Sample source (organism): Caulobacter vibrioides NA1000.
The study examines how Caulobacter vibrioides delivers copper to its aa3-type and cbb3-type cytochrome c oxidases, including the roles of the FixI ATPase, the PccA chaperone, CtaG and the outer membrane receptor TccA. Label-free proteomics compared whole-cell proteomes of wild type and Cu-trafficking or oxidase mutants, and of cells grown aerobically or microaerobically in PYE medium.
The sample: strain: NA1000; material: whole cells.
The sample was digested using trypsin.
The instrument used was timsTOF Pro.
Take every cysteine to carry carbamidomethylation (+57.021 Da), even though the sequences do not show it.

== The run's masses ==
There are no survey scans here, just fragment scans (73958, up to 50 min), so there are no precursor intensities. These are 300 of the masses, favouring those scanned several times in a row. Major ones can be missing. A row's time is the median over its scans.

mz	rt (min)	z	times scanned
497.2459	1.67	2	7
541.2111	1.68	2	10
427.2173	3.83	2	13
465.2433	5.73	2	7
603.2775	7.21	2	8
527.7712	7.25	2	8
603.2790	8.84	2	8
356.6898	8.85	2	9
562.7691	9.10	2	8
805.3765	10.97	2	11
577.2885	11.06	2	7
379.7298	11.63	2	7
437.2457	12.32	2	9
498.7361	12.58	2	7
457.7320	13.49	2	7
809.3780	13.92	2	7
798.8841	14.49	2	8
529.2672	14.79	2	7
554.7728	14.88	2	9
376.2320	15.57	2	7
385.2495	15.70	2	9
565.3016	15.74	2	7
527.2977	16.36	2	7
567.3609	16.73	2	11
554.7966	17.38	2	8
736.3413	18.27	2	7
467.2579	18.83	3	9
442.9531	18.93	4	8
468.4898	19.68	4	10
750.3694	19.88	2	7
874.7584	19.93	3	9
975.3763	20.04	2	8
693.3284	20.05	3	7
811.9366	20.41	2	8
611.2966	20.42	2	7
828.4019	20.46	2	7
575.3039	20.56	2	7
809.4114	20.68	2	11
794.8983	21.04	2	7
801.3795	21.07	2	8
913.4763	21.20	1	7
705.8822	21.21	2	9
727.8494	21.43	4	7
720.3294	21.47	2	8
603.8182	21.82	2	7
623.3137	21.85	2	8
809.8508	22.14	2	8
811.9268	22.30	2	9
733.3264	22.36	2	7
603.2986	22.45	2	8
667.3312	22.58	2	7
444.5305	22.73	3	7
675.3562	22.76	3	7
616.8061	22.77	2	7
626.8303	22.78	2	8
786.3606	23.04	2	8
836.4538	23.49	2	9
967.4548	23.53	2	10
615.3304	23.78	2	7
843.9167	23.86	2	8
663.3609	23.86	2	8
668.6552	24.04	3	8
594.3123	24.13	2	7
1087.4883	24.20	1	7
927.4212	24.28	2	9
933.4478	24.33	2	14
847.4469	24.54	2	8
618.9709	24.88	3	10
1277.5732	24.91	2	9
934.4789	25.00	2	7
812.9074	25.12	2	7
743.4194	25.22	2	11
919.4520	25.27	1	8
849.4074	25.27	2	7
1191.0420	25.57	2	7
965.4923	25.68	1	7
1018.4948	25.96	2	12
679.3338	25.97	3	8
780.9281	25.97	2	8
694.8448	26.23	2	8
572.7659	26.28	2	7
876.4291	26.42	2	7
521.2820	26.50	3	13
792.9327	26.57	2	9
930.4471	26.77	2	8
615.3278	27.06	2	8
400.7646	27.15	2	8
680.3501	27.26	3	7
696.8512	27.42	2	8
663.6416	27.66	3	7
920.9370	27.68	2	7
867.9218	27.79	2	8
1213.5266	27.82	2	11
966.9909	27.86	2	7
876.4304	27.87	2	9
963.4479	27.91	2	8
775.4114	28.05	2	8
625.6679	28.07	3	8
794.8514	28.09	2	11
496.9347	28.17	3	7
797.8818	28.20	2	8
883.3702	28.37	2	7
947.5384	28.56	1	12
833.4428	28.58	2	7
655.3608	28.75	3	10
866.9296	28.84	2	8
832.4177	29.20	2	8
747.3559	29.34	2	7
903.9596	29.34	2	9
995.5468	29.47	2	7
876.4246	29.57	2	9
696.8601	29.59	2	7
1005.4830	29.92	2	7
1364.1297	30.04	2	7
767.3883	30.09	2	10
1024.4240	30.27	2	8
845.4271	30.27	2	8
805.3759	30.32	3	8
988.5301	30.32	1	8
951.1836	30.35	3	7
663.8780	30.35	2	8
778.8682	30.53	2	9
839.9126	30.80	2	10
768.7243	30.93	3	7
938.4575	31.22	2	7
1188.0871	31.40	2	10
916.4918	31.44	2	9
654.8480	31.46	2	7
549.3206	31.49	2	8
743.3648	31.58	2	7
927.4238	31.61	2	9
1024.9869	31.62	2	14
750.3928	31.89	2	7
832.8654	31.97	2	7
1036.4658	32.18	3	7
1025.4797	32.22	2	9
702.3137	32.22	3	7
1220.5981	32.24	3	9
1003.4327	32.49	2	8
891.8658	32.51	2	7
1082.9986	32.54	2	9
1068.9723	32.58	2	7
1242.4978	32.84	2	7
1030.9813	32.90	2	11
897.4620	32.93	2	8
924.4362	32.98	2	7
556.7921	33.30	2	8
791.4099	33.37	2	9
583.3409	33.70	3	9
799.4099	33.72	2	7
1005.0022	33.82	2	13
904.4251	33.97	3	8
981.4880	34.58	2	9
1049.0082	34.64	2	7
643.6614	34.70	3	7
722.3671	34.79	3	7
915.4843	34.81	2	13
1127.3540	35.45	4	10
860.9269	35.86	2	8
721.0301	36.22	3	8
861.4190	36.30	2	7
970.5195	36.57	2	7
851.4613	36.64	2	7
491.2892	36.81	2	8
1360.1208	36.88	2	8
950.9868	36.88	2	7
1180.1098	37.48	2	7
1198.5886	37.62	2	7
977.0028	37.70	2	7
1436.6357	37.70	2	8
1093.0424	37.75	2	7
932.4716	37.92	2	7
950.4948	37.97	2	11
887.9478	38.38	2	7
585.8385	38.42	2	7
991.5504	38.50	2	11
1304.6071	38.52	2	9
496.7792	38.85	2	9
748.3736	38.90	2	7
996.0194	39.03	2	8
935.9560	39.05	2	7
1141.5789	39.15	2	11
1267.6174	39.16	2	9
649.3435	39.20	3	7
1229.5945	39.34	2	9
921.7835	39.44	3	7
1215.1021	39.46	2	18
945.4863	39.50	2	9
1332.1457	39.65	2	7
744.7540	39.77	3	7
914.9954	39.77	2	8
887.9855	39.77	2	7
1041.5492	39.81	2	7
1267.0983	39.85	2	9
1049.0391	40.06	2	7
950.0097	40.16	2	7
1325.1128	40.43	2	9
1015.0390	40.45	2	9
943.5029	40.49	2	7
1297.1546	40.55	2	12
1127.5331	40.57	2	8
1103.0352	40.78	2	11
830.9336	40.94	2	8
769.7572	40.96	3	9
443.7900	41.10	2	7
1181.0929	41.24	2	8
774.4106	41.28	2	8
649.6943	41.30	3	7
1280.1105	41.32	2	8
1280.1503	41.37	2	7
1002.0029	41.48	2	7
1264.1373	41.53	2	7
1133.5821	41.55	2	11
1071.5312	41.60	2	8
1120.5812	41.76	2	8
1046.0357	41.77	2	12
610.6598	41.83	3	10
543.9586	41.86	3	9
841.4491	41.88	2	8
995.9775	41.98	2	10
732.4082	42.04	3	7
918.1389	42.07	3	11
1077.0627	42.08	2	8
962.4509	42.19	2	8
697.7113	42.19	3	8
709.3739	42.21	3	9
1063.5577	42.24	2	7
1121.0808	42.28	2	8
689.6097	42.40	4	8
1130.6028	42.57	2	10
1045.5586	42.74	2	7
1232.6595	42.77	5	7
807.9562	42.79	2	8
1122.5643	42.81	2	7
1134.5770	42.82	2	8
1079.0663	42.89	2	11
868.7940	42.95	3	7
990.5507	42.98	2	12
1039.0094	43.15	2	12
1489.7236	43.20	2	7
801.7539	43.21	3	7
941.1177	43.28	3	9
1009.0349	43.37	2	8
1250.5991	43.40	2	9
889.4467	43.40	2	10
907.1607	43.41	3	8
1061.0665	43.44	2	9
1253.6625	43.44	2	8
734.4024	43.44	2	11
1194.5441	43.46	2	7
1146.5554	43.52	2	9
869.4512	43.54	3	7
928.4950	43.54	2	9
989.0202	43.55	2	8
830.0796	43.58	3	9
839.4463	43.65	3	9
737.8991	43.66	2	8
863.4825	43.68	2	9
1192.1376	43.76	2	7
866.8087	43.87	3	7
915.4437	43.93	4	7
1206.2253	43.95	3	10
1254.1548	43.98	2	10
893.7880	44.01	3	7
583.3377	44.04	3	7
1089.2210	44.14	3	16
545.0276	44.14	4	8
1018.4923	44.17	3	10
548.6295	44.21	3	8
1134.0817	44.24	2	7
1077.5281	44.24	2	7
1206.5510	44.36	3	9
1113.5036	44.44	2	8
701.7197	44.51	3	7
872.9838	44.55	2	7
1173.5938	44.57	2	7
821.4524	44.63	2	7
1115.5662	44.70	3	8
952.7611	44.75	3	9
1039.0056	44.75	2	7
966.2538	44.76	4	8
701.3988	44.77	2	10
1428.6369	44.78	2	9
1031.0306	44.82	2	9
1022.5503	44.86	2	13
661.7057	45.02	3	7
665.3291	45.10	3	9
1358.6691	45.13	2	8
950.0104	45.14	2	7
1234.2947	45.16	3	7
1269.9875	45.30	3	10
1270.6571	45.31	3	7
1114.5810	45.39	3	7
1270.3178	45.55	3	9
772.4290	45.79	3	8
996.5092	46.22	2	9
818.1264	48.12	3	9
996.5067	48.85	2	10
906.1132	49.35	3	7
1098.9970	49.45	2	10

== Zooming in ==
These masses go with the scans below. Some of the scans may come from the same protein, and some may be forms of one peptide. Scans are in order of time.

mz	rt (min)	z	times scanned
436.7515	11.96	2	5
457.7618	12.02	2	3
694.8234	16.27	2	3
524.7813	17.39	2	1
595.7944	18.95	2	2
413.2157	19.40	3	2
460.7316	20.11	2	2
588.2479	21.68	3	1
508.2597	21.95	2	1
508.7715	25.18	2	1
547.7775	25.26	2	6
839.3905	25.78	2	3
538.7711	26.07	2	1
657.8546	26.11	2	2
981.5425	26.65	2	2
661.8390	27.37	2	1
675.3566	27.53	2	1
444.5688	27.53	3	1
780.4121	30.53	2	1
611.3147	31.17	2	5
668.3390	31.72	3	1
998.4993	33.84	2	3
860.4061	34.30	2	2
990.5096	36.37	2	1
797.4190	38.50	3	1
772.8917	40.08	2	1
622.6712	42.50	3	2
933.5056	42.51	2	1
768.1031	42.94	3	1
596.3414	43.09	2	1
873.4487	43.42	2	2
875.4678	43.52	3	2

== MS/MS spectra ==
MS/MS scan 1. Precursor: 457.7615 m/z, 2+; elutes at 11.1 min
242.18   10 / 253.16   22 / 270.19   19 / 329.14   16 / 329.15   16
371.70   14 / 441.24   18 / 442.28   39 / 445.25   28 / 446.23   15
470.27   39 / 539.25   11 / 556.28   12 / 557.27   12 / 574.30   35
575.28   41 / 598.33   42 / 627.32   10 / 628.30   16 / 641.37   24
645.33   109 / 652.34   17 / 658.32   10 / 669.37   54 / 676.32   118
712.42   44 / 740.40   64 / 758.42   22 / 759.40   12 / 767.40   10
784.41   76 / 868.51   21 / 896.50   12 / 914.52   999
Marked peaks: y4 (445.25) | y5 (574.30) | y6 (645.33) | b2 (270.19) | b4 (470.27) | b5 (598.33) | b6 (669.37) | b7 (740.40) | y5-H2O (556.28) | y6-H2O (627.32) | y6-NH3 (628.30) | y7-NH3 (784.41) | b2-NH3 (253.16) | b6-NH3 (652.34) | a6 (641.37) | parent (914.52)
Best candidate: LRAEQAAR
P(correct): 0.99
Could also be: none
Protein: Exodeoxyribonuclease III (CCNA_03821, A0A0H3CG43)

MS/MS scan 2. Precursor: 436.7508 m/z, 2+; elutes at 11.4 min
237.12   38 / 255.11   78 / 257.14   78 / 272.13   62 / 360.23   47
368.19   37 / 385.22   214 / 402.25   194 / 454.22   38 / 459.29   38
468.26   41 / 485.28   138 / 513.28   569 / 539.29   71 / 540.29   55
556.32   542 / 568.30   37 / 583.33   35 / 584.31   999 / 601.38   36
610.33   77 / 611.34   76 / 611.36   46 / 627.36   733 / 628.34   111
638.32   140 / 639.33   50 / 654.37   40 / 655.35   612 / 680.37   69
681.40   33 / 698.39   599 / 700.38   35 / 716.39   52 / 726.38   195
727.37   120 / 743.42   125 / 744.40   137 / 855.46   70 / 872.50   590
Marked peaks: y4 (360.23) | y7 (716.39) | b2 (272.13) | b3 (385.22) | b4 (513.28) | b4(2+) (257.14) | b5 (584.31) | b6 (655.35) | b7 (726.38) | y7-H2O (698.39) | b2-NH3 (255.11) | b3-NH3 (368.19) | b6-NH3 (638.32) | a4 (485.28) | a5 (556.32) | a6 (627.36) | parent (872.50)
Best candidate: RDLQAAAK
P(correct): 0.99
Could also be: none
Protein: Fumarylpyruvate hydrolase (CCNA_03682, A0A0H3CE09)

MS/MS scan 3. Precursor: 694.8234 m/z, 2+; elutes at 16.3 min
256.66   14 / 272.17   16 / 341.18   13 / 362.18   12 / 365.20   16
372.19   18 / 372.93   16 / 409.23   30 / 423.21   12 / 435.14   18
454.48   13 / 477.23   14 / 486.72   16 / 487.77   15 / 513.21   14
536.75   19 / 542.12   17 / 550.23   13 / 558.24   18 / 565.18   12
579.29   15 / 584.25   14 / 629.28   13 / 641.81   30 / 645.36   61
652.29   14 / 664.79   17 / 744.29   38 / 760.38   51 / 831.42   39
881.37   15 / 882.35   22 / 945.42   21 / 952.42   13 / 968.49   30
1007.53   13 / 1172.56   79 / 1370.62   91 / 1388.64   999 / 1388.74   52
Marked peaks: y2 (272.17) | y3 (409.23) | y5 (645.36) | y6 (760.38) | y7 (831.42) | y8 (968.49) | y10 (1172.56) | b5 (558.24) | b6 (629.28) | b7 (744.29) | b8 (881.37) | b10-H2O(2+) (550.23) | parent (1388.64)
Best candidate: SEGFHADHVHPR
P(correct): 0.99
Could also be: none
Protein: Tetratricopeptide repeat-containing 2OG-Fe(II) oxygenase (CCNA_02909, A0A0H3CAZ9)

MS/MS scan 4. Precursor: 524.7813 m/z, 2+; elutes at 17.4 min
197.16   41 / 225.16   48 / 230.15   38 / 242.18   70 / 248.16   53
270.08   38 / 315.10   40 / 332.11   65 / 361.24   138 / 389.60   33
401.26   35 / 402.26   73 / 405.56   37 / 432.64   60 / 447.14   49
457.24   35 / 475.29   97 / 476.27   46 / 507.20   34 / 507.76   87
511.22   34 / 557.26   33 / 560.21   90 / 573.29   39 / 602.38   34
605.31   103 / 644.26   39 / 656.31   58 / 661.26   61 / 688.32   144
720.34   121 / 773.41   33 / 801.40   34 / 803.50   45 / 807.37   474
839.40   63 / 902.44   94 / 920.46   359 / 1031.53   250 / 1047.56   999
Marked peaks: y2 (248.16) | y3 (361.24) | y4 (476.27) | y5 (605.31) | y6 (720.34) | y7 (807.37) | y8 (920.46) | b2 (242.18) | b5 (573.29) | b6 (688.32) | b7 (801.40) | b8 (902.44) | y2-H2O (230.15) | b2-NH3 (225.16) | a7 (773.41) | internal-SDE (332.11) | internal-SDED (447.14)
Best candidate: KLSDEDLTK
P(correct): 0.99
Could also be: none
Protein: Uncharacterized protein (CCNA_01784, A0A0H3C8T9)

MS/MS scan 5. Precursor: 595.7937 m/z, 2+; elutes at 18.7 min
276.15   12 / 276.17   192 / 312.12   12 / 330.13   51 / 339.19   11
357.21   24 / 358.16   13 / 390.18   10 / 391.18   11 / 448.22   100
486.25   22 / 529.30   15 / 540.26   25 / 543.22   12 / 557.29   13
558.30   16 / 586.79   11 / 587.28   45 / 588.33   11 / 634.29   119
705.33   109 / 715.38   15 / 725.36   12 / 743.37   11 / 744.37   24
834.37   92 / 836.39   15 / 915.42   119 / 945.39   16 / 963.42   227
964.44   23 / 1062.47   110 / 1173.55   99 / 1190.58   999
Marked peaks: y2 (276.17) | y4 (448.22) | y5 (634.29) | y6 (705.33) | y7 (834.37) | y8 (963.42) | y9 (1062.47) | b3 (357.21) | b4 (486.25) | b5 (557.29) | b6 (743.37) | b8 (915.42) | y8-H2O (945.39) | b5-NH3 (540.26) | b6-H2O (725.36) | a6 (715.38) | parent-H2O(2+) (586.79) | parent-NH3(2+) (587.28) | parent (1190.58) | internal-EEA-H2O (312.12) | internal-EEA (330.13) | internal-VEE (358.16)
Best candidate: KVEEAWGDTR
P(correct): 0.99
Could also be: none
Protein: Methyltransferase (CCNA_00554, A0A0H3C5R0)

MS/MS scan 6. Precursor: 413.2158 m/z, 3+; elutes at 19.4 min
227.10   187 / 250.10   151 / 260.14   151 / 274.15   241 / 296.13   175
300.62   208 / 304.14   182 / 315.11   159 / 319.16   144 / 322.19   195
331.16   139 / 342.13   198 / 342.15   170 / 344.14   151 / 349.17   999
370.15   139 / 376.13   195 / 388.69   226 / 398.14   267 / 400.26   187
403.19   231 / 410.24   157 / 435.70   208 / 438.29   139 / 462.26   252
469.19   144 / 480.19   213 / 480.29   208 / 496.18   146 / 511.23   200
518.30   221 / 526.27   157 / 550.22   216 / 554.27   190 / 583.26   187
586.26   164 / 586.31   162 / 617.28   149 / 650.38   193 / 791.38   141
Marked peaks: y3 (349.17) | y4 (462.26) | b3 (342.13) | b5 (550.22) | b7(2+) (388.69) | y3-H2O (331.16) | internal-GHHA (403.19)
Best candidate: M(+15.99)GHHALILSDK
P(correct): 0.90
Could also be: none
Protein: FeS assembly protein SufD (sufD, A0A0H3C7S9)

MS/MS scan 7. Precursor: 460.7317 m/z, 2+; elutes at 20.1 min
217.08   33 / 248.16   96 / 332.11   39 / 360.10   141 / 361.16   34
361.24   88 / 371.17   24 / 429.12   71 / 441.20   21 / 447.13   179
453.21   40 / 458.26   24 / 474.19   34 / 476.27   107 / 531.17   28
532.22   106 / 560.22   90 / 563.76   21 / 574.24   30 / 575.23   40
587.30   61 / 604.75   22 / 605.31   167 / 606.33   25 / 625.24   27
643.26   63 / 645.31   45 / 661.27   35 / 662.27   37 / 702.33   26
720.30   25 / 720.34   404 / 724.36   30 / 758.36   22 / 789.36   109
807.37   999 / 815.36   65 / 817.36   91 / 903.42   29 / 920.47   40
Compared with scan 4, this peptide measures about 128.10 Da lighter. Recurring here: that scan's y2, y3, y4, y5, y6 and y7. Shifted by that mass: that scan's b6 to 560.22 (b5 here).
Marked peaks: y2 (248.16) | y3 (361.24) | y4 (476.27) | y5 (605.31) | y6 (720.34) | y7 (807.37) | b5 (560.22) | y4-H2O (458.26) | y5-H2O (587.30) | y6-H2O (702.33) | y7-H2O (789.36) | a5 (532.22) | internal-SDE (332.11) | internal-DED (360.10) | internal-SDED (447.13)
Best candidate: LSDEDLTK
P(correct): 0.99
Could also be: none
Protein: Uncharacterized protein (CCNA_01784, A0A0H3C8T9)

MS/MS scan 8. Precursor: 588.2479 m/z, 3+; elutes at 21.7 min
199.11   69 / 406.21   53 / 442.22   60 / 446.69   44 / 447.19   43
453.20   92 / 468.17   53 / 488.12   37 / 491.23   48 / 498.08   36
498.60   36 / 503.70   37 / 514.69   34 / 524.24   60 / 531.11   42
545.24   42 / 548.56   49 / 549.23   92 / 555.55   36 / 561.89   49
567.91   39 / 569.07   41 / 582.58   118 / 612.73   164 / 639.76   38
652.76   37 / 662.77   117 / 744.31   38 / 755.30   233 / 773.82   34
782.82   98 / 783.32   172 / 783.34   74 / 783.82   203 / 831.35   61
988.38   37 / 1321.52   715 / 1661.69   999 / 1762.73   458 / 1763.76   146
Marked peaks: y3 (453.20) | y4 (524.24) | y8(2+) (503.70) | y10(2+) (612.73) | y11 (1321.52) | y14(2+) (782.82) | y15 (1661.69) | y15(2+) (831.35) | b2 (199.11) | b5 (442.22) | y8-H2O (988.38) | y11-NH3(2+) (652.76) | y14-H2O(2+) (773.82) | parent-NH3(3+) (582.58) | parent (1762.73) | y14(2+) M+1 (783.32) | y14(2+) M+2 (783.82)
Best candidate: TPGSVPMSDHDDAYDR
P(correct): 0.90
Could also be: none
Protein: Uncharacterized protein (CCNA_00098, A0A0H3C2R0)

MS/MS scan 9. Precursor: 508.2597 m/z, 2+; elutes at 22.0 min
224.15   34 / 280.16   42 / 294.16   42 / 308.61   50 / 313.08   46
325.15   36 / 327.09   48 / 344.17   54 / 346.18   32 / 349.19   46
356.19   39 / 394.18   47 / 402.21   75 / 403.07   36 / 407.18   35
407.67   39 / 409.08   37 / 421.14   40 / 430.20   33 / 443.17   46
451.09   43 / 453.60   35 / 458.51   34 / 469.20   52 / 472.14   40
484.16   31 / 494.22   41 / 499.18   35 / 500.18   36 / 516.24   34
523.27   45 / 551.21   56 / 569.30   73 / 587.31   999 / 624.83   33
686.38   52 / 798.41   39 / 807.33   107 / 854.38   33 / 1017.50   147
Marked peaks: y5 (587.31) | y5(2+) (294.16) | y6 (686.38) | y5-H2O (569.30)
Best candidate: GGSQVPSLDR
P(correct): 0.60
Could also be: another sequence or form (0.40)
Protein: Tetratricopeptide repeat-containing 2OG-Fe(II) oxygenase (CCNA_02909, A0A0H3CAZ9), if the peptide is right

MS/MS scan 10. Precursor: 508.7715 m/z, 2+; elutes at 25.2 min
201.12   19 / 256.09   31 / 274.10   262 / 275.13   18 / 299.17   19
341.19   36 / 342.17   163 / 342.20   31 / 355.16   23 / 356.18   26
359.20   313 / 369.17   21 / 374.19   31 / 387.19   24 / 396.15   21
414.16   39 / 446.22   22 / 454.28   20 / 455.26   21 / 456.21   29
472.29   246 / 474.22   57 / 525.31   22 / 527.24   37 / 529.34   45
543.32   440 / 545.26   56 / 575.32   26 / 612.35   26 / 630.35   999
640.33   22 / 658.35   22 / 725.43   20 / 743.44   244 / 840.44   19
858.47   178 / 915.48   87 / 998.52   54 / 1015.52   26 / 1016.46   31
Marked peaks: y3 (359.20) | y4 (472.29) | y5 (543.32) | y6 (630.35) | y7 (743.44) | y8 (858.47) | y9 (915.48) | b3 (274.10) | b4 (387.19) | b5 (474.22) | b6 (545.26) | b7 (658.35) | y3-NH3 (342.17) | y4-H2O (454.28) | y4-NH3 (455.26) | y5-H2O (525.31) | y6-H2O (612.35) | y7-H2O (725.43) | b3-H2O (256.09) | b4-H2O (369.17) | b5-H2O (456.21) | b6-H2O (527.24) | b7-H2O (640.33) | a5 (446.22) | internal-LS (201.12)
Best candidate: TGDLSALPSR
P(correct): 0.99
Could also be: none
Protein: FeS assembly protein SufD (sufD, A0A0H3C7S9)

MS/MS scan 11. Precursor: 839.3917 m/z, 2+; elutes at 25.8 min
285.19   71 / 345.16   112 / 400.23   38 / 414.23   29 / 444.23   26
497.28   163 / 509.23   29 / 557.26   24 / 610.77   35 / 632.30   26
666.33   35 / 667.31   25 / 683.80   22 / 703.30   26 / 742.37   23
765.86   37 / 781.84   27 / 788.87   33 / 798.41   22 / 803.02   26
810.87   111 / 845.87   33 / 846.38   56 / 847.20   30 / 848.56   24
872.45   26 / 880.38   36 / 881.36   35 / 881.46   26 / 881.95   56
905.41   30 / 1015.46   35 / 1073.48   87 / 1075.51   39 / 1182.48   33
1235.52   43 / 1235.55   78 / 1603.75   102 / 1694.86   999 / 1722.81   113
Marked peaks: y8 (880.38) | y16(2+) (810.87) | b9 (798.41) | y16-NH3 (1603.75) | b8-H2O (667.31)
Best candidate: GAAIEGDALTDCNTAAK
P(correct): 0.60
Could also be: another sequence or form (0.40)
Protein: Uncharacterized protein (CCNA_01371, A0A0H3C971), if the peptide is right

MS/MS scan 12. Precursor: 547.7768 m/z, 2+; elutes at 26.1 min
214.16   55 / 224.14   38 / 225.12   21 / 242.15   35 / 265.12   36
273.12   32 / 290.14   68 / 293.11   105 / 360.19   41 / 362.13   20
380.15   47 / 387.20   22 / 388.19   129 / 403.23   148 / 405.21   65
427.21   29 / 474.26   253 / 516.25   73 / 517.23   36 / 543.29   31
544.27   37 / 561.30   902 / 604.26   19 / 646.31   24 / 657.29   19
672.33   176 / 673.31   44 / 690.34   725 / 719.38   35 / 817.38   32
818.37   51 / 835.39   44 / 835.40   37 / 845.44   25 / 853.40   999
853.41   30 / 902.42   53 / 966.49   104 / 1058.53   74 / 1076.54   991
Marked peaks: y2 (290.14) | y3 (403.23) | y4 (474.26) | y5 (561.30) | y6 (690.34) | y7 (853.41) | y7(2+) (427.21) | y8 (966.49) | b2 (242.15) | b3 (405.21) | y2-NH3 (273.12) | y5-H2O (543.29) | y5-NH3 (544.27) | y6-H2O (672.33) | y6-NH3 (673.31) | y7-H2O (835.39) | b2-H2O (224.14) | b2-NH3 (225.12) | b3-H2O (387.20) | b3-NH3 (388.19) | b4-H2O (516.25) | b4-NH3 (517.23) | b5-NH3 (604.26) | b8-H2O (902.42) | a2 (214.16) | internal-YE-CO (265.12) | internal-YE (293.11) | internal-YES-H2O (362.13) | internal-YES (380.15)
Best candidate: QLYESALDR
P(correct): 0.99
Could also be: none
Protein: CarD-family transcriptional regulator (CCNA_00690, A0A0H3C7K7)

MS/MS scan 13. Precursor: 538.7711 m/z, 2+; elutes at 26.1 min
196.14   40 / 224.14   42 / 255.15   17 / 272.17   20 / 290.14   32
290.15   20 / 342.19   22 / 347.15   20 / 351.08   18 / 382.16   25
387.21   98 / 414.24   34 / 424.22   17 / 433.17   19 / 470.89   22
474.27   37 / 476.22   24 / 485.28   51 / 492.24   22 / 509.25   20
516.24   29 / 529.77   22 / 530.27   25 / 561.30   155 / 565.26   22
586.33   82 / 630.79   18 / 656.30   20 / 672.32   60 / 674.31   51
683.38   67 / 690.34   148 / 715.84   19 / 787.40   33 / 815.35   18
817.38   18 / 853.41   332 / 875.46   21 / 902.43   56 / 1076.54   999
Marked peaks: none
Best candidate: no confident match

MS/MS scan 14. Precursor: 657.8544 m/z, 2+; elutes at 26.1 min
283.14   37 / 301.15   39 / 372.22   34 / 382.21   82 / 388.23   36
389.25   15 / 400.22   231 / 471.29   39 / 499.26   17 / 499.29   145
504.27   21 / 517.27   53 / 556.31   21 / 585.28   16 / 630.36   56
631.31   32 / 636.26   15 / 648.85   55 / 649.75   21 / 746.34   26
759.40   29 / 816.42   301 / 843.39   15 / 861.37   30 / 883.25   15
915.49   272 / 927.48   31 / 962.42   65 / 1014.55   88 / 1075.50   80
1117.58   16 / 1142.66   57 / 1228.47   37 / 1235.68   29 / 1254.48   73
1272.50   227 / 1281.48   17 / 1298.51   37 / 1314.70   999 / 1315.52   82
Marked peaks: y4 (388.23) | y5 (517.27) | y6 (630.36) | y7 (759.40) | y8 (816.42) | y9 (915.49) | y10 (1014.55) | y11 (1142.66) | b3 (301.15) | b4 (400.22) | b5 (499.29) | b6 (556.31) | b9 (927.48) | y5-H2O (499.26) | b3-H2O (283.14) | b4-H2O (382.21) | a4 (372.22) | a5 (471.29) | parent-H2O(2+) (648.85) | parent (1314.70)
Best candidate: GDKVVGEIEGVGR
P(correct): 0.99
Could also be: none
Protein: Fumarylpyruvate hydrolase (CCNA_03682, A0A0H3CE09)

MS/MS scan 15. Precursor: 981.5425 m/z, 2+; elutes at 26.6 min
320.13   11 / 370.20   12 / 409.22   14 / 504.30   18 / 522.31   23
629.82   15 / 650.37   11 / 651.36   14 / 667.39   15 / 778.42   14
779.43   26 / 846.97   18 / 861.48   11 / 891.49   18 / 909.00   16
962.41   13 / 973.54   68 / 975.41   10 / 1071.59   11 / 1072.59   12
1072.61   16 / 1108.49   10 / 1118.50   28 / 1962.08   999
Marked peaks: y10 (1071.59) | b4 (409.22) | b5 (522.31) | b6 (650.37) | b7 (778.42) | b8 (891.49) | b5-H2O (504.30) | y10 M+1 (1072.59)
Best candidate: GTIHLQQLPNNSPSSLKK
P(correct): 0.90
Could also be: none
Protein: Uncharacterized protein (CCNA_01784, A0A0H3C8T9)

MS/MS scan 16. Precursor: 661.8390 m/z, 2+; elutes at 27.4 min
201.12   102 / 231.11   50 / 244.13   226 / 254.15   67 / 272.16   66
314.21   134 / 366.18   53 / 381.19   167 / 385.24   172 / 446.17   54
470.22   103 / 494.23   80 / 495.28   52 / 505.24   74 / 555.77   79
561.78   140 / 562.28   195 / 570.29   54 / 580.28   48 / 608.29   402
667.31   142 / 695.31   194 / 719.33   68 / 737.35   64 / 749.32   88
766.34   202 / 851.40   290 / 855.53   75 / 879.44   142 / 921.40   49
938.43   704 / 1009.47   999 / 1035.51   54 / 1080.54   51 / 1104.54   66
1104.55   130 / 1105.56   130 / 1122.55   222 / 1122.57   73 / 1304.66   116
Marked peaks: y2 (244.13) | y3 (381.19) | y6 (737.35) | y7 (851.40) | y8 (938.43) | y9 (1009.47) | y9(2+) (505.24) | y10 (1122.55) | y10(2+) (561.78) | b2 (201.12) | b3 (314.21) | b4 (385.24) | y8-NH3 (921.40) | y10-H2O (1104.54) | b11-NH3(2+) (580.28) | internal-LAS-H2O (254.15) | internal-LAS (272.16) | internal-QDLH (494.23) | y10(2+) M+1 (562.28)
Best candidate: SILASNQDLHPQ
P(correct): 0.99
Could also be: none
Protein: Inositol-1-monophosphatase (suhB, Q9A3D5)

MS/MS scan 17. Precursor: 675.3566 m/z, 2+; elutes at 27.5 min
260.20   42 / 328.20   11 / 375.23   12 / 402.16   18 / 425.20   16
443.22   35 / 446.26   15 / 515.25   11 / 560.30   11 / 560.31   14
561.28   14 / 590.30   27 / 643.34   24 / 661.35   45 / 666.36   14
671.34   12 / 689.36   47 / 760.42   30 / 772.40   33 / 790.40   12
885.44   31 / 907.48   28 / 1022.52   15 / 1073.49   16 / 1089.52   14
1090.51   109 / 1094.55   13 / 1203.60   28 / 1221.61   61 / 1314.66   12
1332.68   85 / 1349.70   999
Marked peaks: y2 (260.20) | y3 (375.23) | y4 (446.26) | y5 (560.31) | y6 (661.35) | y7 (760.42) | y8 (907.48) | y9 (1022.52) | y12 (1221.61) | b4 (328.20) | b5 (443.22) | b6 (590.30) | b7 (689.36) | b8 (790.40) | b11 (1090.51) | b12 (1203.60) | y6-H2O (643.34) | b8-H2O (772.40) | b11-NH3 (1073.49) | parent-H2O(2+) (666.36) | parent (1349.70) | internal-TNAD (402.16)
Best candidate: KGAADFVTNADIK
P(correct): 0.99
Could also be: none
Protein: Inositol-1-monophosphatase (suhB, Q9A3D5)

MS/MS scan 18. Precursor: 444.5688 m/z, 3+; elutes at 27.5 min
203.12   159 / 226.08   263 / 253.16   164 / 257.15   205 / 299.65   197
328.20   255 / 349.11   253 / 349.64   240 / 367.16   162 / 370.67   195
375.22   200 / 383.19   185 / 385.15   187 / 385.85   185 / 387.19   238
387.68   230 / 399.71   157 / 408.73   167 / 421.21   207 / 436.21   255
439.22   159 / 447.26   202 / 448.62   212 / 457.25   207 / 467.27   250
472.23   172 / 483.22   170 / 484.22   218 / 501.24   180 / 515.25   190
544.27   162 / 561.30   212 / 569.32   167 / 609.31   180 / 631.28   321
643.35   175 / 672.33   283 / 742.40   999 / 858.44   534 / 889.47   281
Marked peaks: y3 (375.22) | y6 (643.35) | y7 (742.40) | y8 (889.47) | b4 (328.20) | b7-NH3 (672.33)
Best candidate: KGAADFVT(-18.01)NADIK
P(correct): 0.35
Could also be: another sequence or form (0.65)
Protein: Inositol-1-monophosphatase (suhB, Q9A3D5), if the peptide is right

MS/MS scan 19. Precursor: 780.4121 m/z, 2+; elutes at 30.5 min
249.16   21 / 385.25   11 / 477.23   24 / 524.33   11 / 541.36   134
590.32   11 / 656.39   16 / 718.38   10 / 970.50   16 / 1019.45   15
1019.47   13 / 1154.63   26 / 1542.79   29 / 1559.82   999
Marked peaks: y4 (541.36) | y5 (656.39) | y9 (970.50) | y11 (1154.63) | b4 (477.23) | b5 (590.32) | b7 (718.38) | b10 (1019.47) | y4-NH3 (524.33) | a2 (249.16) | parent (1559.82)
Best candidate: YIEALGAGEDPIRR
P(correct): 0.90
Could also be: none
Protein: Tetratricopeptide repeat-containing 2OG-Fe(II) oxygenase (CCNA_02909, A0A0H3CAZ9)

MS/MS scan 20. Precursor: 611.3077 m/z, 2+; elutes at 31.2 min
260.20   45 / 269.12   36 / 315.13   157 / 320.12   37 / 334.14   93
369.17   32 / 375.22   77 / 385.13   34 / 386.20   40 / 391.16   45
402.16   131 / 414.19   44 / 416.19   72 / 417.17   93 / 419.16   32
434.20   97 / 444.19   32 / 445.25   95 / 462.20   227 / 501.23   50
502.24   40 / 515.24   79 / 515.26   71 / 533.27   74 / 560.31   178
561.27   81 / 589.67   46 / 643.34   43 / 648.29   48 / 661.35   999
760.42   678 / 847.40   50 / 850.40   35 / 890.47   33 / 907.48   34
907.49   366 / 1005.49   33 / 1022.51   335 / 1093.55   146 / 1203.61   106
Compared with scan 17, the neutral mass is about 128.10 Da lighter. The peaks in common include that scan's y2, y3, y5, y6, y7, y8 and y9. Moved by the same mass: scan 17's b5 to 315.13 (b4 here), b6 to 462.20 (b5 here), b7 to 561.27 (b6 here).
Marked peaks: y2 (260.20) | y3 (375.22) | y5 (560.31) | y6 (661.35) | y7 (760.42) | y8 (907.49) | y9 (1022.51) | y10 (1093.55) | b4 (315.13) | b5 (462.20) | b6 (561.27) | y6-H2O (643.34) | y9-NH3 (1005.49) | b5-H2O (444.19) | a5 (434.20) | a6 (533.27) | internal-ADF (334.14) | internal-TNAD (402.16) | internal-NADI (414.19)
Best candidate: GAADFVTNADIK
P(correct): 0.99
Could also be: none
Protein: Inositol-1-monophosphatase (suhB, Q9A3D5)

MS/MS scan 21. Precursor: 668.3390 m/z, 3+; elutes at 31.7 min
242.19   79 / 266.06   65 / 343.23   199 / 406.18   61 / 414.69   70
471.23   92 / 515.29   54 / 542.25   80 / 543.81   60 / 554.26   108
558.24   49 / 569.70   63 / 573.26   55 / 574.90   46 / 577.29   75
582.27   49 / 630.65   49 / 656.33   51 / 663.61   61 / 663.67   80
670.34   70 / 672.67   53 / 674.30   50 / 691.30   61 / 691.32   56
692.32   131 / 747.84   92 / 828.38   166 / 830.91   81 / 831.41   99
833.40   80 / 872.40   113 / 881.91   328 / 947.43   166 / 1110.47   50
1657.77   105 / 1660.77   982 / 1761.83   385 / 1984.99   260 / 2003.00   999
Marked peaks: y6 (691.32) | y7 (828.38) | y7(2+) (414.69) | y8(2+) (471.23) | y15 (1660.77) | y15(3+) (554.26) | y16 (1761.83) | y17(3+) (630.65) | b2 (242.19) | b3 (343.23) | y7-NH3(2+) (406.18) | y16-H2O(2+) (872.40) | parent (2003.00)
Best candidate: LKTPATSESFIHDGSAWR
P(correct): 0.90
Could also be: none
Protein: Uncharacterized protein (CCNA_01371, A0A0H3C971)

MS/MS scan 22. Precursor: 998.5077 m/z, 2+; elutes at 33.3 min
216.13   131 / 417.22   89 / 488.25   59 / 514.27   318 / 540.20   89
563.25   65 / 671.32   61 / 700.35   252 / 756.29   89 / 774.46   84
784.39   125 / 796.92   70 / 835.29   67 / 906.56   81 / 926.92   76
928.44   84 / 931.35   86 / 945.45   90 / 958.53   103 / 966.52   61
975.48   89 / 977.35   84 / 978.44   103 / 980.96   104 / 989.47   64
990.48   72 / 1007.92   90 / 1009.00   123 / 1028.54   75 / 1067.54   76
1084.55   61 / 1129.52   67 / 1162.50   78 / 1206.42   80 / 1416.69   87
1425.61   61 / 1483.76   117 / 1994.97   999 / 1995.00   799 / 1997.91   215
Marked peaks: y4 (417.22) | y5 (514.27) | y6 (700.35) | y10 (1084.55) | b5 (488.25) | b8 (784.39) | y10-NH3 (1067.54)
Best candidate: VVAAM(+15.99)PAQQGVEVWPQGGR
P(correct): 0.90
Could also be: none
Protein: Methyltransferase (CCNA_00554, A0A0H3C5R0)

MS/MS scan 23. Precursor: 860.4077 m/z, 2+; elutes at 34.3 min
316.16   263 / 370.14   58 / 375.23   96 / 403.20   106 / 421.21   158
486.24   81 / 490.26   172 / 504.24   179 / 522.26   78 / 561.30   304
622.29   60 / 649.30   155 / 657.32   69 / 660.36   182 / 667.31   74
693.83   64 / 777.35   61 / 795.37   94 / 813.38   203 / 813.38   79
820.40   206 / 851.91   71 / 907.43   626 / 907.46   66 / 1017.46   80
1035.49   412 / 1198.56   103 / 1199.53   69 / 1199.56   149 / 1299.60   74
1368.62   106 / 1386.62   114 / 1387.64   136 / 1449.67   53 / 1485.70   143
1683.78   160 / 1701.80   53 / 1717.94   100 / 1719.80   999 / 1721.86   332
Marked peaks: y3 (375.23) | y4 (490.26) | y5 (561.30) | y6 (660.36) | y7 (820.40) | y8 (907.43) | y9 (1035.49) | y10 (1198.56) | y11 (1299.60) | y12 (1386.62) | y12(2+) (693.83) | y13 (1485.70) | b4 (421.21) | b5 (522.26) | b7 (813.38) | y12-H2O (1368.62) | b3-H2O (316.16) | b4-H2O (403.20) | b5-H2O (504.24) | b6-H2O (667.31) | b7-H2O (795.37) | parent (1719.80) | y10 M+1 (1199.56) | y12 M+1 (1387.64)
Best candidate: FSVSTYQSCVADTVR
P(correct): 0.99
Could also be: none
Protein: UrcA family protein (CCNA_03896, A0A0H3IA78)

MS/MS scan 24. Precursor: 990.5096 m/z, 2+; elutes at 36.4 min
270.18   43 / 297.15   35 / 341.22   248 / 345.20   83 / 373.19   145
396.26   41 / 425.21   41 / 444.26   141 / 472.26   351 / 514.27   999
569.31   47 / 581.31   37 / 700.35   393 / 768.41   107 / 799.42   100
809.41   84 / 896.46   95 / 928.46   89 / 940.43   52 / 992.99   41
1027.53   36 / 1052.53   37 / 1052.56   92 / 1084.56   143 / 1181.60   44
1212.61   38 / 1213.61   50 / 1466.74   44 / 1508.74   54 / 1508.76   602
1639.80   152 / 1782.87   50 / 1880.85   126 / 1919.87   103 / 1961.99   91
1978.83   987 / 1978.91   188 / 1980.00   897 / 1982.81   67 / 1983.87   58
Compared with scan 22, the neutral mass is about 16.00 Da lighter. The peaks in common include that scan's y5, y6 and y10. Moved by the same mass: scan 22's b5 to 472.26, b8 to 768.41.
Marked peaks: y5 (514.27) | y6 (700.35) | y7 (799.42) | y8 (928.46) | y9 (1027.53) | y10 (1084.56) | y11 (1212.61) | y14 (1508.76) | y15 (1639.80) | b3 (270.18) | b4 (341.22) | b5 (472.26) | b6 (569.31) | b8 (768.41) | b9 (896.46) | b11 (1052.56) | b12 (1181.60) | b14 (1466.74) | a5 (444.26) | parent (1980.00) | internal-PAQ (297.15) | internal-VAAM (373.19) | internal-PAQQ (425.21) | internal-PAQQGV (581.31) | y11 M+1 (1213.61)
Best candidate: VVAAMPAQQGVEVWPQGGR
P(correct): 0.99
Could also be: none
Protein: Methyltransferase (CCNA_00554, A0A0H3C5R0)

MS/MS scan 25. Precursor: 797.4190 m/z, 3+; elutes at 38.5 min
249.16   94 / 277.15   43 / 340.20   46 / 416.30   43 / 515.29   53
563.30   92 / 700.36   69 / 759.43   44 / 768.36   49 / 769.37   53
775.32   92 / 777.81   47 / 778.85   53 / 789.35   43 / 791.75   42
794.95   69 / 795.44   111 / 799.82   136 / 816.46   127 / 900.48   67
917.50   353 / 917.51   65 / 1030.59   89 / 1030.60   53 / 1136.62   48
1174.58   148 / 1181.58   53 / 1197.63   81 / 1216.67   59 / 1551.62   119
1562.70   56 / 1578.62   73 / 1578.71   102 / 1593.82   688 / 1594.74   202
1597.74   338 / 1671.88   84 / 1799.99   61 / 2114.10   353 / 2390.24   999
Marked peaks: y3 (416.30) | y6 (759.43) | y8 (917.51) | y9 (1030.59) | y10 (1216.67) | y15 (1671.88) | y16 (1799.99) | y16(2+) (900.48) | y19 (2114.10) | b2 (277.15) | b7 (816.46) | b11 (1174.58) | y12-NH3(2+) (700.36) | a2 (249.16) | parent-NH3(3+) (791.75) | parent (2390.24)
Best candidate: YIAGWKPGTAEWITGDVELKR
P(correct): 0.90
Could also be: none
Protein: Uncharacterized protein (CCNA_01784, A0A0H3C8T9)

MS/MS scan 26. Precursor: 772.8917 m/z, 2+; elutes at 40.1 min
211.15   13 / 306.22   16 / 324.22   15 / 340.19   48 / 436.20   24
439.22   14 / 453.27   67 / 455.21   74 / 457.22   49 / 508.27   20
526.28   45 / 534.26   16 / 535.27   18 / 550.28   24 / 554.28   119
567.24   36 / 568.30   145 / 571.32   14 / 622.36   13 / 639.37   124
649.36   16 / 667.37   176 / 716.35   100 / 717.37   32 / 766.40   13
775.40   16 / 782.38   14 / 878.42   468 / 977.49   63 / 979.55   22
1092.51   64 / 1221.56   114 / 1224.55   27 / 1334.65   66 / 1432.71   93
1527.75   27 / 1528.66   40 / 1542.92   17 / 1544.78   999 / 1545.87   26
Marked peaks: y3 (436.20) | y4 (567.24) | y7 (878.42) | y8 (977.49) | y9 (1092.51) | y10 (1221.56) | y11 (1334.65) | y12(2+) (716.35) | b2 (211.15) | b3 (324.22) | b4 (453.27) | b5 (568.30) | b6 (667.37) | b5-H2O (550.28) | b6-H2O (649.36) | a6 (639.37) | parent (1544.78) | internal-PIE (340.19) | internal-PIED (455.21) | internal-PIEDV (554.28)
Best candidate: LPIEDVPTLMTCR
P(correct): 0.99
Could also be: none
Protein: Exodeoxyribonuclease III (CCNA_03821, A0A0H3CG43)

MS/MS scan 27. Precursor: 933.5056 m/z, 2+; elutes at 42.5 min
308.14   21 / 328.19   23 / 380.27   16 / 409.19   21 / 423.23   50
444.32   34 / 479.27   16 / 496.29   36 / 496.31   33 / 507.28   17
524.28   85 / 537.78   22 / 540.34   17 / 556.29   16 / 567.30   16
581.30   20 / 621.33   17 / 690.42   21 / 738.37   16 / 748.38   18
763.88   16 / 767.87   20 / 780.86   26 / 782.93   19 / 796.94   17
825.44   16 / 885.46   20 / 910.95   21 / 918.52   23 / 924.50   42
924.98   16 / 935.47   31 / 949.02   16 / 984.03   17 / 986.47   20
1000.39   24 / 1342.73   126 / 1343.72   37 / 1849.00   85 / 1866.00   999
Marked peaks: y4 (444.32) | y12 (1342.73) | b4 (423.23) | b5 (524.28) | b6 (621.33) | y15-H2O(2+) (825.44) | b14-H2O(2+) (738.37) | parent-H2O(2+) (924.50) | parent-NH3(2+) (924.98) | parent (1866.00)
Best candidate: VVSHTPPELEAFDALIK
P(correct): 0.90
Could also be: none
Protein: Exodeoxyribonuclease III (CCNA_03821, A0A0H3CG43)

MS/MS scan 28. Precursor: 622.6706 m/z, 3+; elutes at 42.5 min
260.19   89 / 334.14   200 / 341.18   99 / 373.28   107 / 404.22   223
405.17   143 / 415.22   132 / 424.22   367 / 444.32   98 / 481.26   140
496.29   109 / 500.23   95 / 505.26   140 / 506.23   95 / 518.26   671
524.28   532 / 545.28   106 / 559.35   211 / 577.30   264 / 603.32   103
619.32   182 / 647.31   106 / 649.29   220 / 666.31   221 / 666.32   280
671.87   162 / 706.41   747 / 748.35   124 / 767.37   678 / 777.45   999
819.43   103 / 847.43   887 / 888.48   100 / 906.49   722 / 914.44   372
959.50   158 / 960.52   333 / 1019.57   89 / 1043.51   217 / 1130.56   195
Marked peaks: y2 (260.19) | y3 (373.28) | y4 (444.32) | y5 (559.35) | y6 (706.41) | y7 (777.45) | y8 (906.49) | y9 (1019.57) | y12(2+) (671.87) | b5 (524.28) | b8 (847.43) | b8(2+) (424.22) | b9 (960.52) | b10(2+) (545.28) | y8-H2O (888.48) | b6-H2O (603.32) | b8-H2O(2+) (415.22) | a5 (496.29) | a8 (819.43)
Best candidate: VVSHTPPELEAFDALIK
P(correct): 0.99
Could also be: none
Protein: Exodeoxyribonuclease III (CCNA_03821, A0A0H3CG43)

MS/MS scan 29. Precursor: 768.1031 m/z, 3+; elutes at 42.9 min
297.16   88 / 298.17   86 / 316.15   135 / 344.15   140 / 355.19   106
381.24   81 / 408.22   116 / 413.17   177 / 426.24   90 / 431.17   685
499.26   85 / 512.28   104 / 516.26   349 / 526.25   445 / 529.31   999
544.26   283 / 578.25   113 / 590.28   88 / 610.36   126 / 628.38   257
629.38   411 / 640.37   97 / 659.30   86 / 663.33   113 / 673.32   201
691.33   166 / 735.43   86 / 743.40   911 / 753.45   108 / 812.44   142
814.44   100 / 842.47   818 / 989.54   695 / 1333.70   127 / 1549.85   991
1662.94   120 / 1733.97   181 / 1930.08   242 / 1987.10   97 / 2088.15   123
Marked peaks: y6 (610.36) | y8 (812.44) | y16 (1549.85) | y17 (1662.94) | y18 (1733.97) | y20 (1930.08) | y21 (1987.10) | y22 (2088.15) | b7 (640.37) | b8 (753.45) | b3-H2O (298.17) | b4-H2O (355.19) | b8-H2O (735.43) | internal-PQA (297.16)
Best candidate: LTTGPVALPQASAGLLMAHAAALK
P(correct): 0.90
Could also be: none
Protein: Tetratricopeptide repeat-containing 2OG-Fe(II) oxygenase (CCNA_02909, A0A0H3CAZ9)
Probable co-eluting peptide: SIDDLFVDVPVSAR/2 at m/z 766.90, with b3 (316.15) | b4 (431.17) | y5 (529.31) | b5 (544.26) | y6 (628.38) | y7 (743.40) | y8 (842.47) | y9 (989.54)

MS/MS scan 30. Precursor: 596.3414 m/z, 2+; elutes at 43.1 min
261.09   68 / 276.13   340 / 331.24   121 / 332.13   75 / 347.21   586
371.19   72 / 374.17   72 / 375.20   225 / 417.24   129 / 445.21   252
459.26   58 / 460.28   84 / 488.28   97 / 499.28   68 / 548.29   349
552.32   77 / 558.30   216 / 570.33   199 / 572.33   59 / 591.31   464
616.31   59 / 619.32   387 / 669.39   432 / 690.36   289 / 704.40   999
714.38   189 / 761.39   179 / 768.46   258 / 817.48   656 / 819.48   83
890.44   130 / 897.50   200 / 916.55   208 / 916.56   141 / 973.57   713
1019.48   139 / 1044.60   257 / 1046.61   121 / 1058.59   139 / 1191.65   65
Marked peaks: y3 (331.24) | y4 (460.28) | y5 (591.31) | y6 (704.40) | y7 (817.48) | y8 (916.56) | y9 (973.57) | y10 (1044.60) | b3 (276.13) | b4 (375.20) | b5 (488.28) | a4 (347.21) | internal-ME (261.09) | internal-LME (374.17) | internal-LMEA (445.21)
Best candidate: FAGVILMEAIK
P(correct): 0.99
Could also be: none
Protein: Methyltransferase (CCNA_00554, A0A0H3C5R0)
Probable co-eluting peptide: KAVEAAVVEEAAAMLER/3 at m/z 596.31, with y3 (417.24) | b5 (499.28) | y4 (548.29) | b6 (570.33) | y5 (619.32) | b7 (669.39) | y6 (690.36) | y7 (761.39) | b8 (768.46) | y8 (890.44) | b9 (897.50) | y9 (1019.48)

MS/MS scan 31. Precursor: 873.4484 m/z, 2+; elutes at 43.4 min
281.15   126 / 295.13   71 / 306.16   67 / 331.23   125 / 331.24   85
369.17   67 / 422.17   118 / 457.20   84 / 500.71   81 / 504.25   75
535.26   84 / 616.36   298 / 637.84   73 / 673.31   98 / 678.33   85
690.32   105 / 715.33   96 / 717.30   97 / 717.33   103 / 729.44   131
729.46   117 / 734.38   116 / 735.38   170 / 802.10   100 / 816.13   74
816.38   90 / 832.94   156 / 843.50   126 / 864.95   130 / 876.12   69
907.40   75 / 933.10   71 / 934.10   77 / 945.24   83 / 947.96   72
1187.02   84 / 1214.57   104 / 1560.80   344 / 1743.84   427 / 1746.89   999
Marked peaks: y3 (331.24) | y6 (616.36) | y7 (729.44) | y8 (843.50) | y14 (1560.80) | b5 (457.20) | b7 (717.33) | parent-NH3(2+) (864.95)
Best candidate: GQVGDM(+15.99)IWNIGEVIAK
P(correct): 0.90
Could also be: none
Protein: Fumarylpyruvate hydrolase (CCNA_03682, A0A0H3CE09)

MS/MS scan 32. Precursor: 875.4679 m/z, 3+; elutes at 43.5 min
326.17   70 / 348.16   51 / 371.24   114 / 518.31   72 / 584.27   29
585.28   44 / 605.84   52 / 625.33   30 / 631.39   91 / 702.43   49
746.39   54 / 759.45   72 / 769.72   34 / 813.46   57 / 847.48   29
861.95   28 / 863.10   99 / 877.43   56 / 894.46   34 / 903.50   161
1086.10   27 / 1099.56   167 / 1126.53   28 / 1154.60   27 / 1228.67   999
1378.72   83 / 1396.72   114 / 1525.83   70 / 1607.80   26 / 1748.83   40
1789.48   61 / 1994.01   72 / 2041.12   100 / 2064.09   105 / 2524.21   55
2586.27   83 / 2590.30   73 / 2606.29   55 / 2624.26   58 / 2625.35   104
Marked peaks: y3 (371.24) | y4 (518.31) | y5 (631.39) | y6 (702.43) | y7 (759.45) | y9 (903.50) | y12 (1228.67) | y15 (1525.83) | y20 (2041.12) | b5 (584.27) | b10 (1099.56) | b13 (1396.72) | b20 (1994.01) | b3-H2O (348.16) | b13-H2O (1378.72) | internal-PVE (326.17)
Best candidate: TTYAFPPHAIPTVPVEGSGALFPVR
P(correct): 0.90
Could also be: none
Protein: Fumarylpyruvate hydrolase (CCNA_03682, A0A0H3CE09)

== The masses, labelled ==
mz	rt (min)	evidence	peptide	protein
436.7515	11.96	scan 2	RDLQAAAK	Fumarylpyruvate hydrolase (A0A0H3CE09)
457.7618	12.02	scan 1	LRAEQAAR	Exodeoxyribonuclease III (A0A0H3CG43)
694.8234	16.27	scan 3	SEGFHADHVHPR	Tetratricopeptide repeat-containing 2OG-Fe(II) oxygenase (A0A0H3CAZ9)
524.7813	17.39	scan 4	KLSDEDLTK	Uncharacterized protein (A0A0H3C8T9)
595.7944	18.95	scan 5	KVEEAWGDTR	Methyltransferase (A0A0H3C5R0)
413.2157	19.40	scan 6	M(+15.99)GHHALILSDK	sufD
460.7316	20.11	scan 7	LSDEDLTK	Uncharacterized protein (A0A0H3C8T9)
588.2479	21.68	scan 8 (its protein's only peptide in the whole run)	TPGSVPMSDHDDAYDR	Uncharacterized protein (A0A0H3C2R0) (rests on one peptide)
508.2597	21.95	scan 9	GGSQVPSLDR (uncertain)	Tetratricopeptide repeat-containing 2OG-Fe(II) oxygenase (A0A0H3CAZ9), if the peptide is right
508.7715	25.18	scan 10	TGDLSALPSR	sufD
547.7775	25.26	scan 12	QLYESALDR	CarD-family transcriptional regulator (A0A0H3C7K7)
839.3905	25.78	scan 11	GAAIEGDALTDCNTAAK (uncertain)	Uncharacterized protein (A0A0H3C971), if the peptide is right
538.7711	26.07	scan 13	unknown	-
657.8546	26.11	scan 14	GDKVVGEIEGVGR	Fumarylpyruvate hydrolase (A0A0H3CE09)
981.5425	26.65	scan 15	GTIHLQQLPNNSPSSLKK	Uncharacterized protein (A0A0H3C8T9)
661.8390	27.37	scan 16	SILASNQDLHPQ	suhB
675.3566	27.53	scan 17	KGAADFVTNADIK	suhB
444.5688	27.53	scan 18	KGAADFVT(-18.01)NADIK (only a guess)	suhB, if the peptide is right
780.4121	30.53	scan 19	YIEALGAGEDPIRR	Tetratricopeptide repeat-containing 2OG-Fe(II) oxygenase (A0A0H3CAZ9)
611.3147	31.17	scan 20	GAADFVTNADIK	suhB
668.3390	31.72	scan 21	LKTPATSESFIHDGSAWR	Uncharacterized protein (A0A0H3C971)
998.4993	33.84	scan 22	VVAAM(+15.99)PAQQGVEVWPQGGR	Methyltransferase (A0A0H3C5R0)
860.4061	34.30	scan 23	FSVSTYQSCVADTVR	UrcA family protein (A0A0H3IA78)
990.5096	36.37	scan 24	VVAAMPAQQGVEVWPQGGR	Methyltransferase (A0A0H3C5R0)
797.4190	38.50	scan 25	YIAGWKPGTAEWITGDVELKR	Uncharacterized protein (A0A0H3C8T9)
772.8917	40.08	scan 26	LPIEDVPTLMTCR	Exodeoxyribonuclease III (A0A0H3CG43)
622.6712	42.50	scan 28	VVSHTPPELEAFDALIK	Exodeoxyribonuclease III (A0A0H3CG43)
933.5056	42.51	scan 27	VVSHTPPELEAFDALIK	Exodeoxyribonuclease III (A0A0H3CG43)
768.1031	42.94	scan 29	LTTGPVALPQASAGLLMAHAAALK	Tetratricopeptide repeat-containing 2OG-Fe(II) oxygenase (A0A0H3CAZ9)
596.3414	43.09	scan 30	FAGVILMEAIK	Methyltransferase (A0A0H3C5R0)
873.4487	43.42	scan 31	GQVGDM(+15.99)IWNIGEVIAK	Fumarylpyruvate hydrolase (A0A0H3CE09)
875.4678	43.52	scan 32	TTYAFPPHAIPTVPVEGSGALFPVR	Fumarylpyruvate hydrolase (A0A0H3CE09)

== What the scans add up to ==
- Scans 1, 26, 27 and 28: 3 peptides of Exodeoxyribonuclease III (CCNA_03821, A0A0H3CG43). These scans cover residues 15-22, 74-86 and 169-185 of its 268 residues.
- Scans 2, 14, 31 and 32: 4 peptides of Fumarylpyruvate hydrolase (CCNA_03682, A0A0H3CE09). These scans cover residues 2-26, 114-121, 166-181 and 208-220 of its 226 residues.
- Scans 3, 19 and 29: 3 peptides of Tetratricopeptide repeat-containing 2OG-Fe(II) oxygenase (CCNA_02909, A0A0H3CAZ9). These scans cover residues 24-47, 374-387 and 405-416 of its 497 residues. Scan 9 may belong here too.
- Scans 4, 7, 15 and 25: 4 peptides of Uncharacterized protein (CCNA_01784, A0A0H3C8T9). These scans cover residues 55-101 of its 130 residues.
- Scans 5, 22, 24 and 30: 3 peptides of Methyltransferase (CCNA_00554, A0A0H3C5R0). These scans cover residues 27-36, 60-78 and 202-212 of its 268 residues.
- Scans 6 and 10: 2 peptides of FeS assembly protein SufD (sufD, A0A0H3C7S9). These scans cover residues 9-18 and 250-260 of its 342 residues.
- Scans 16, 17 and 20: 3 peptides of Inositol-1-monophosphatase (suhB, Q9A3D5). These scans cover residues 27-39 and 237-248 of its 256 residues. Scan 18 may belong here too.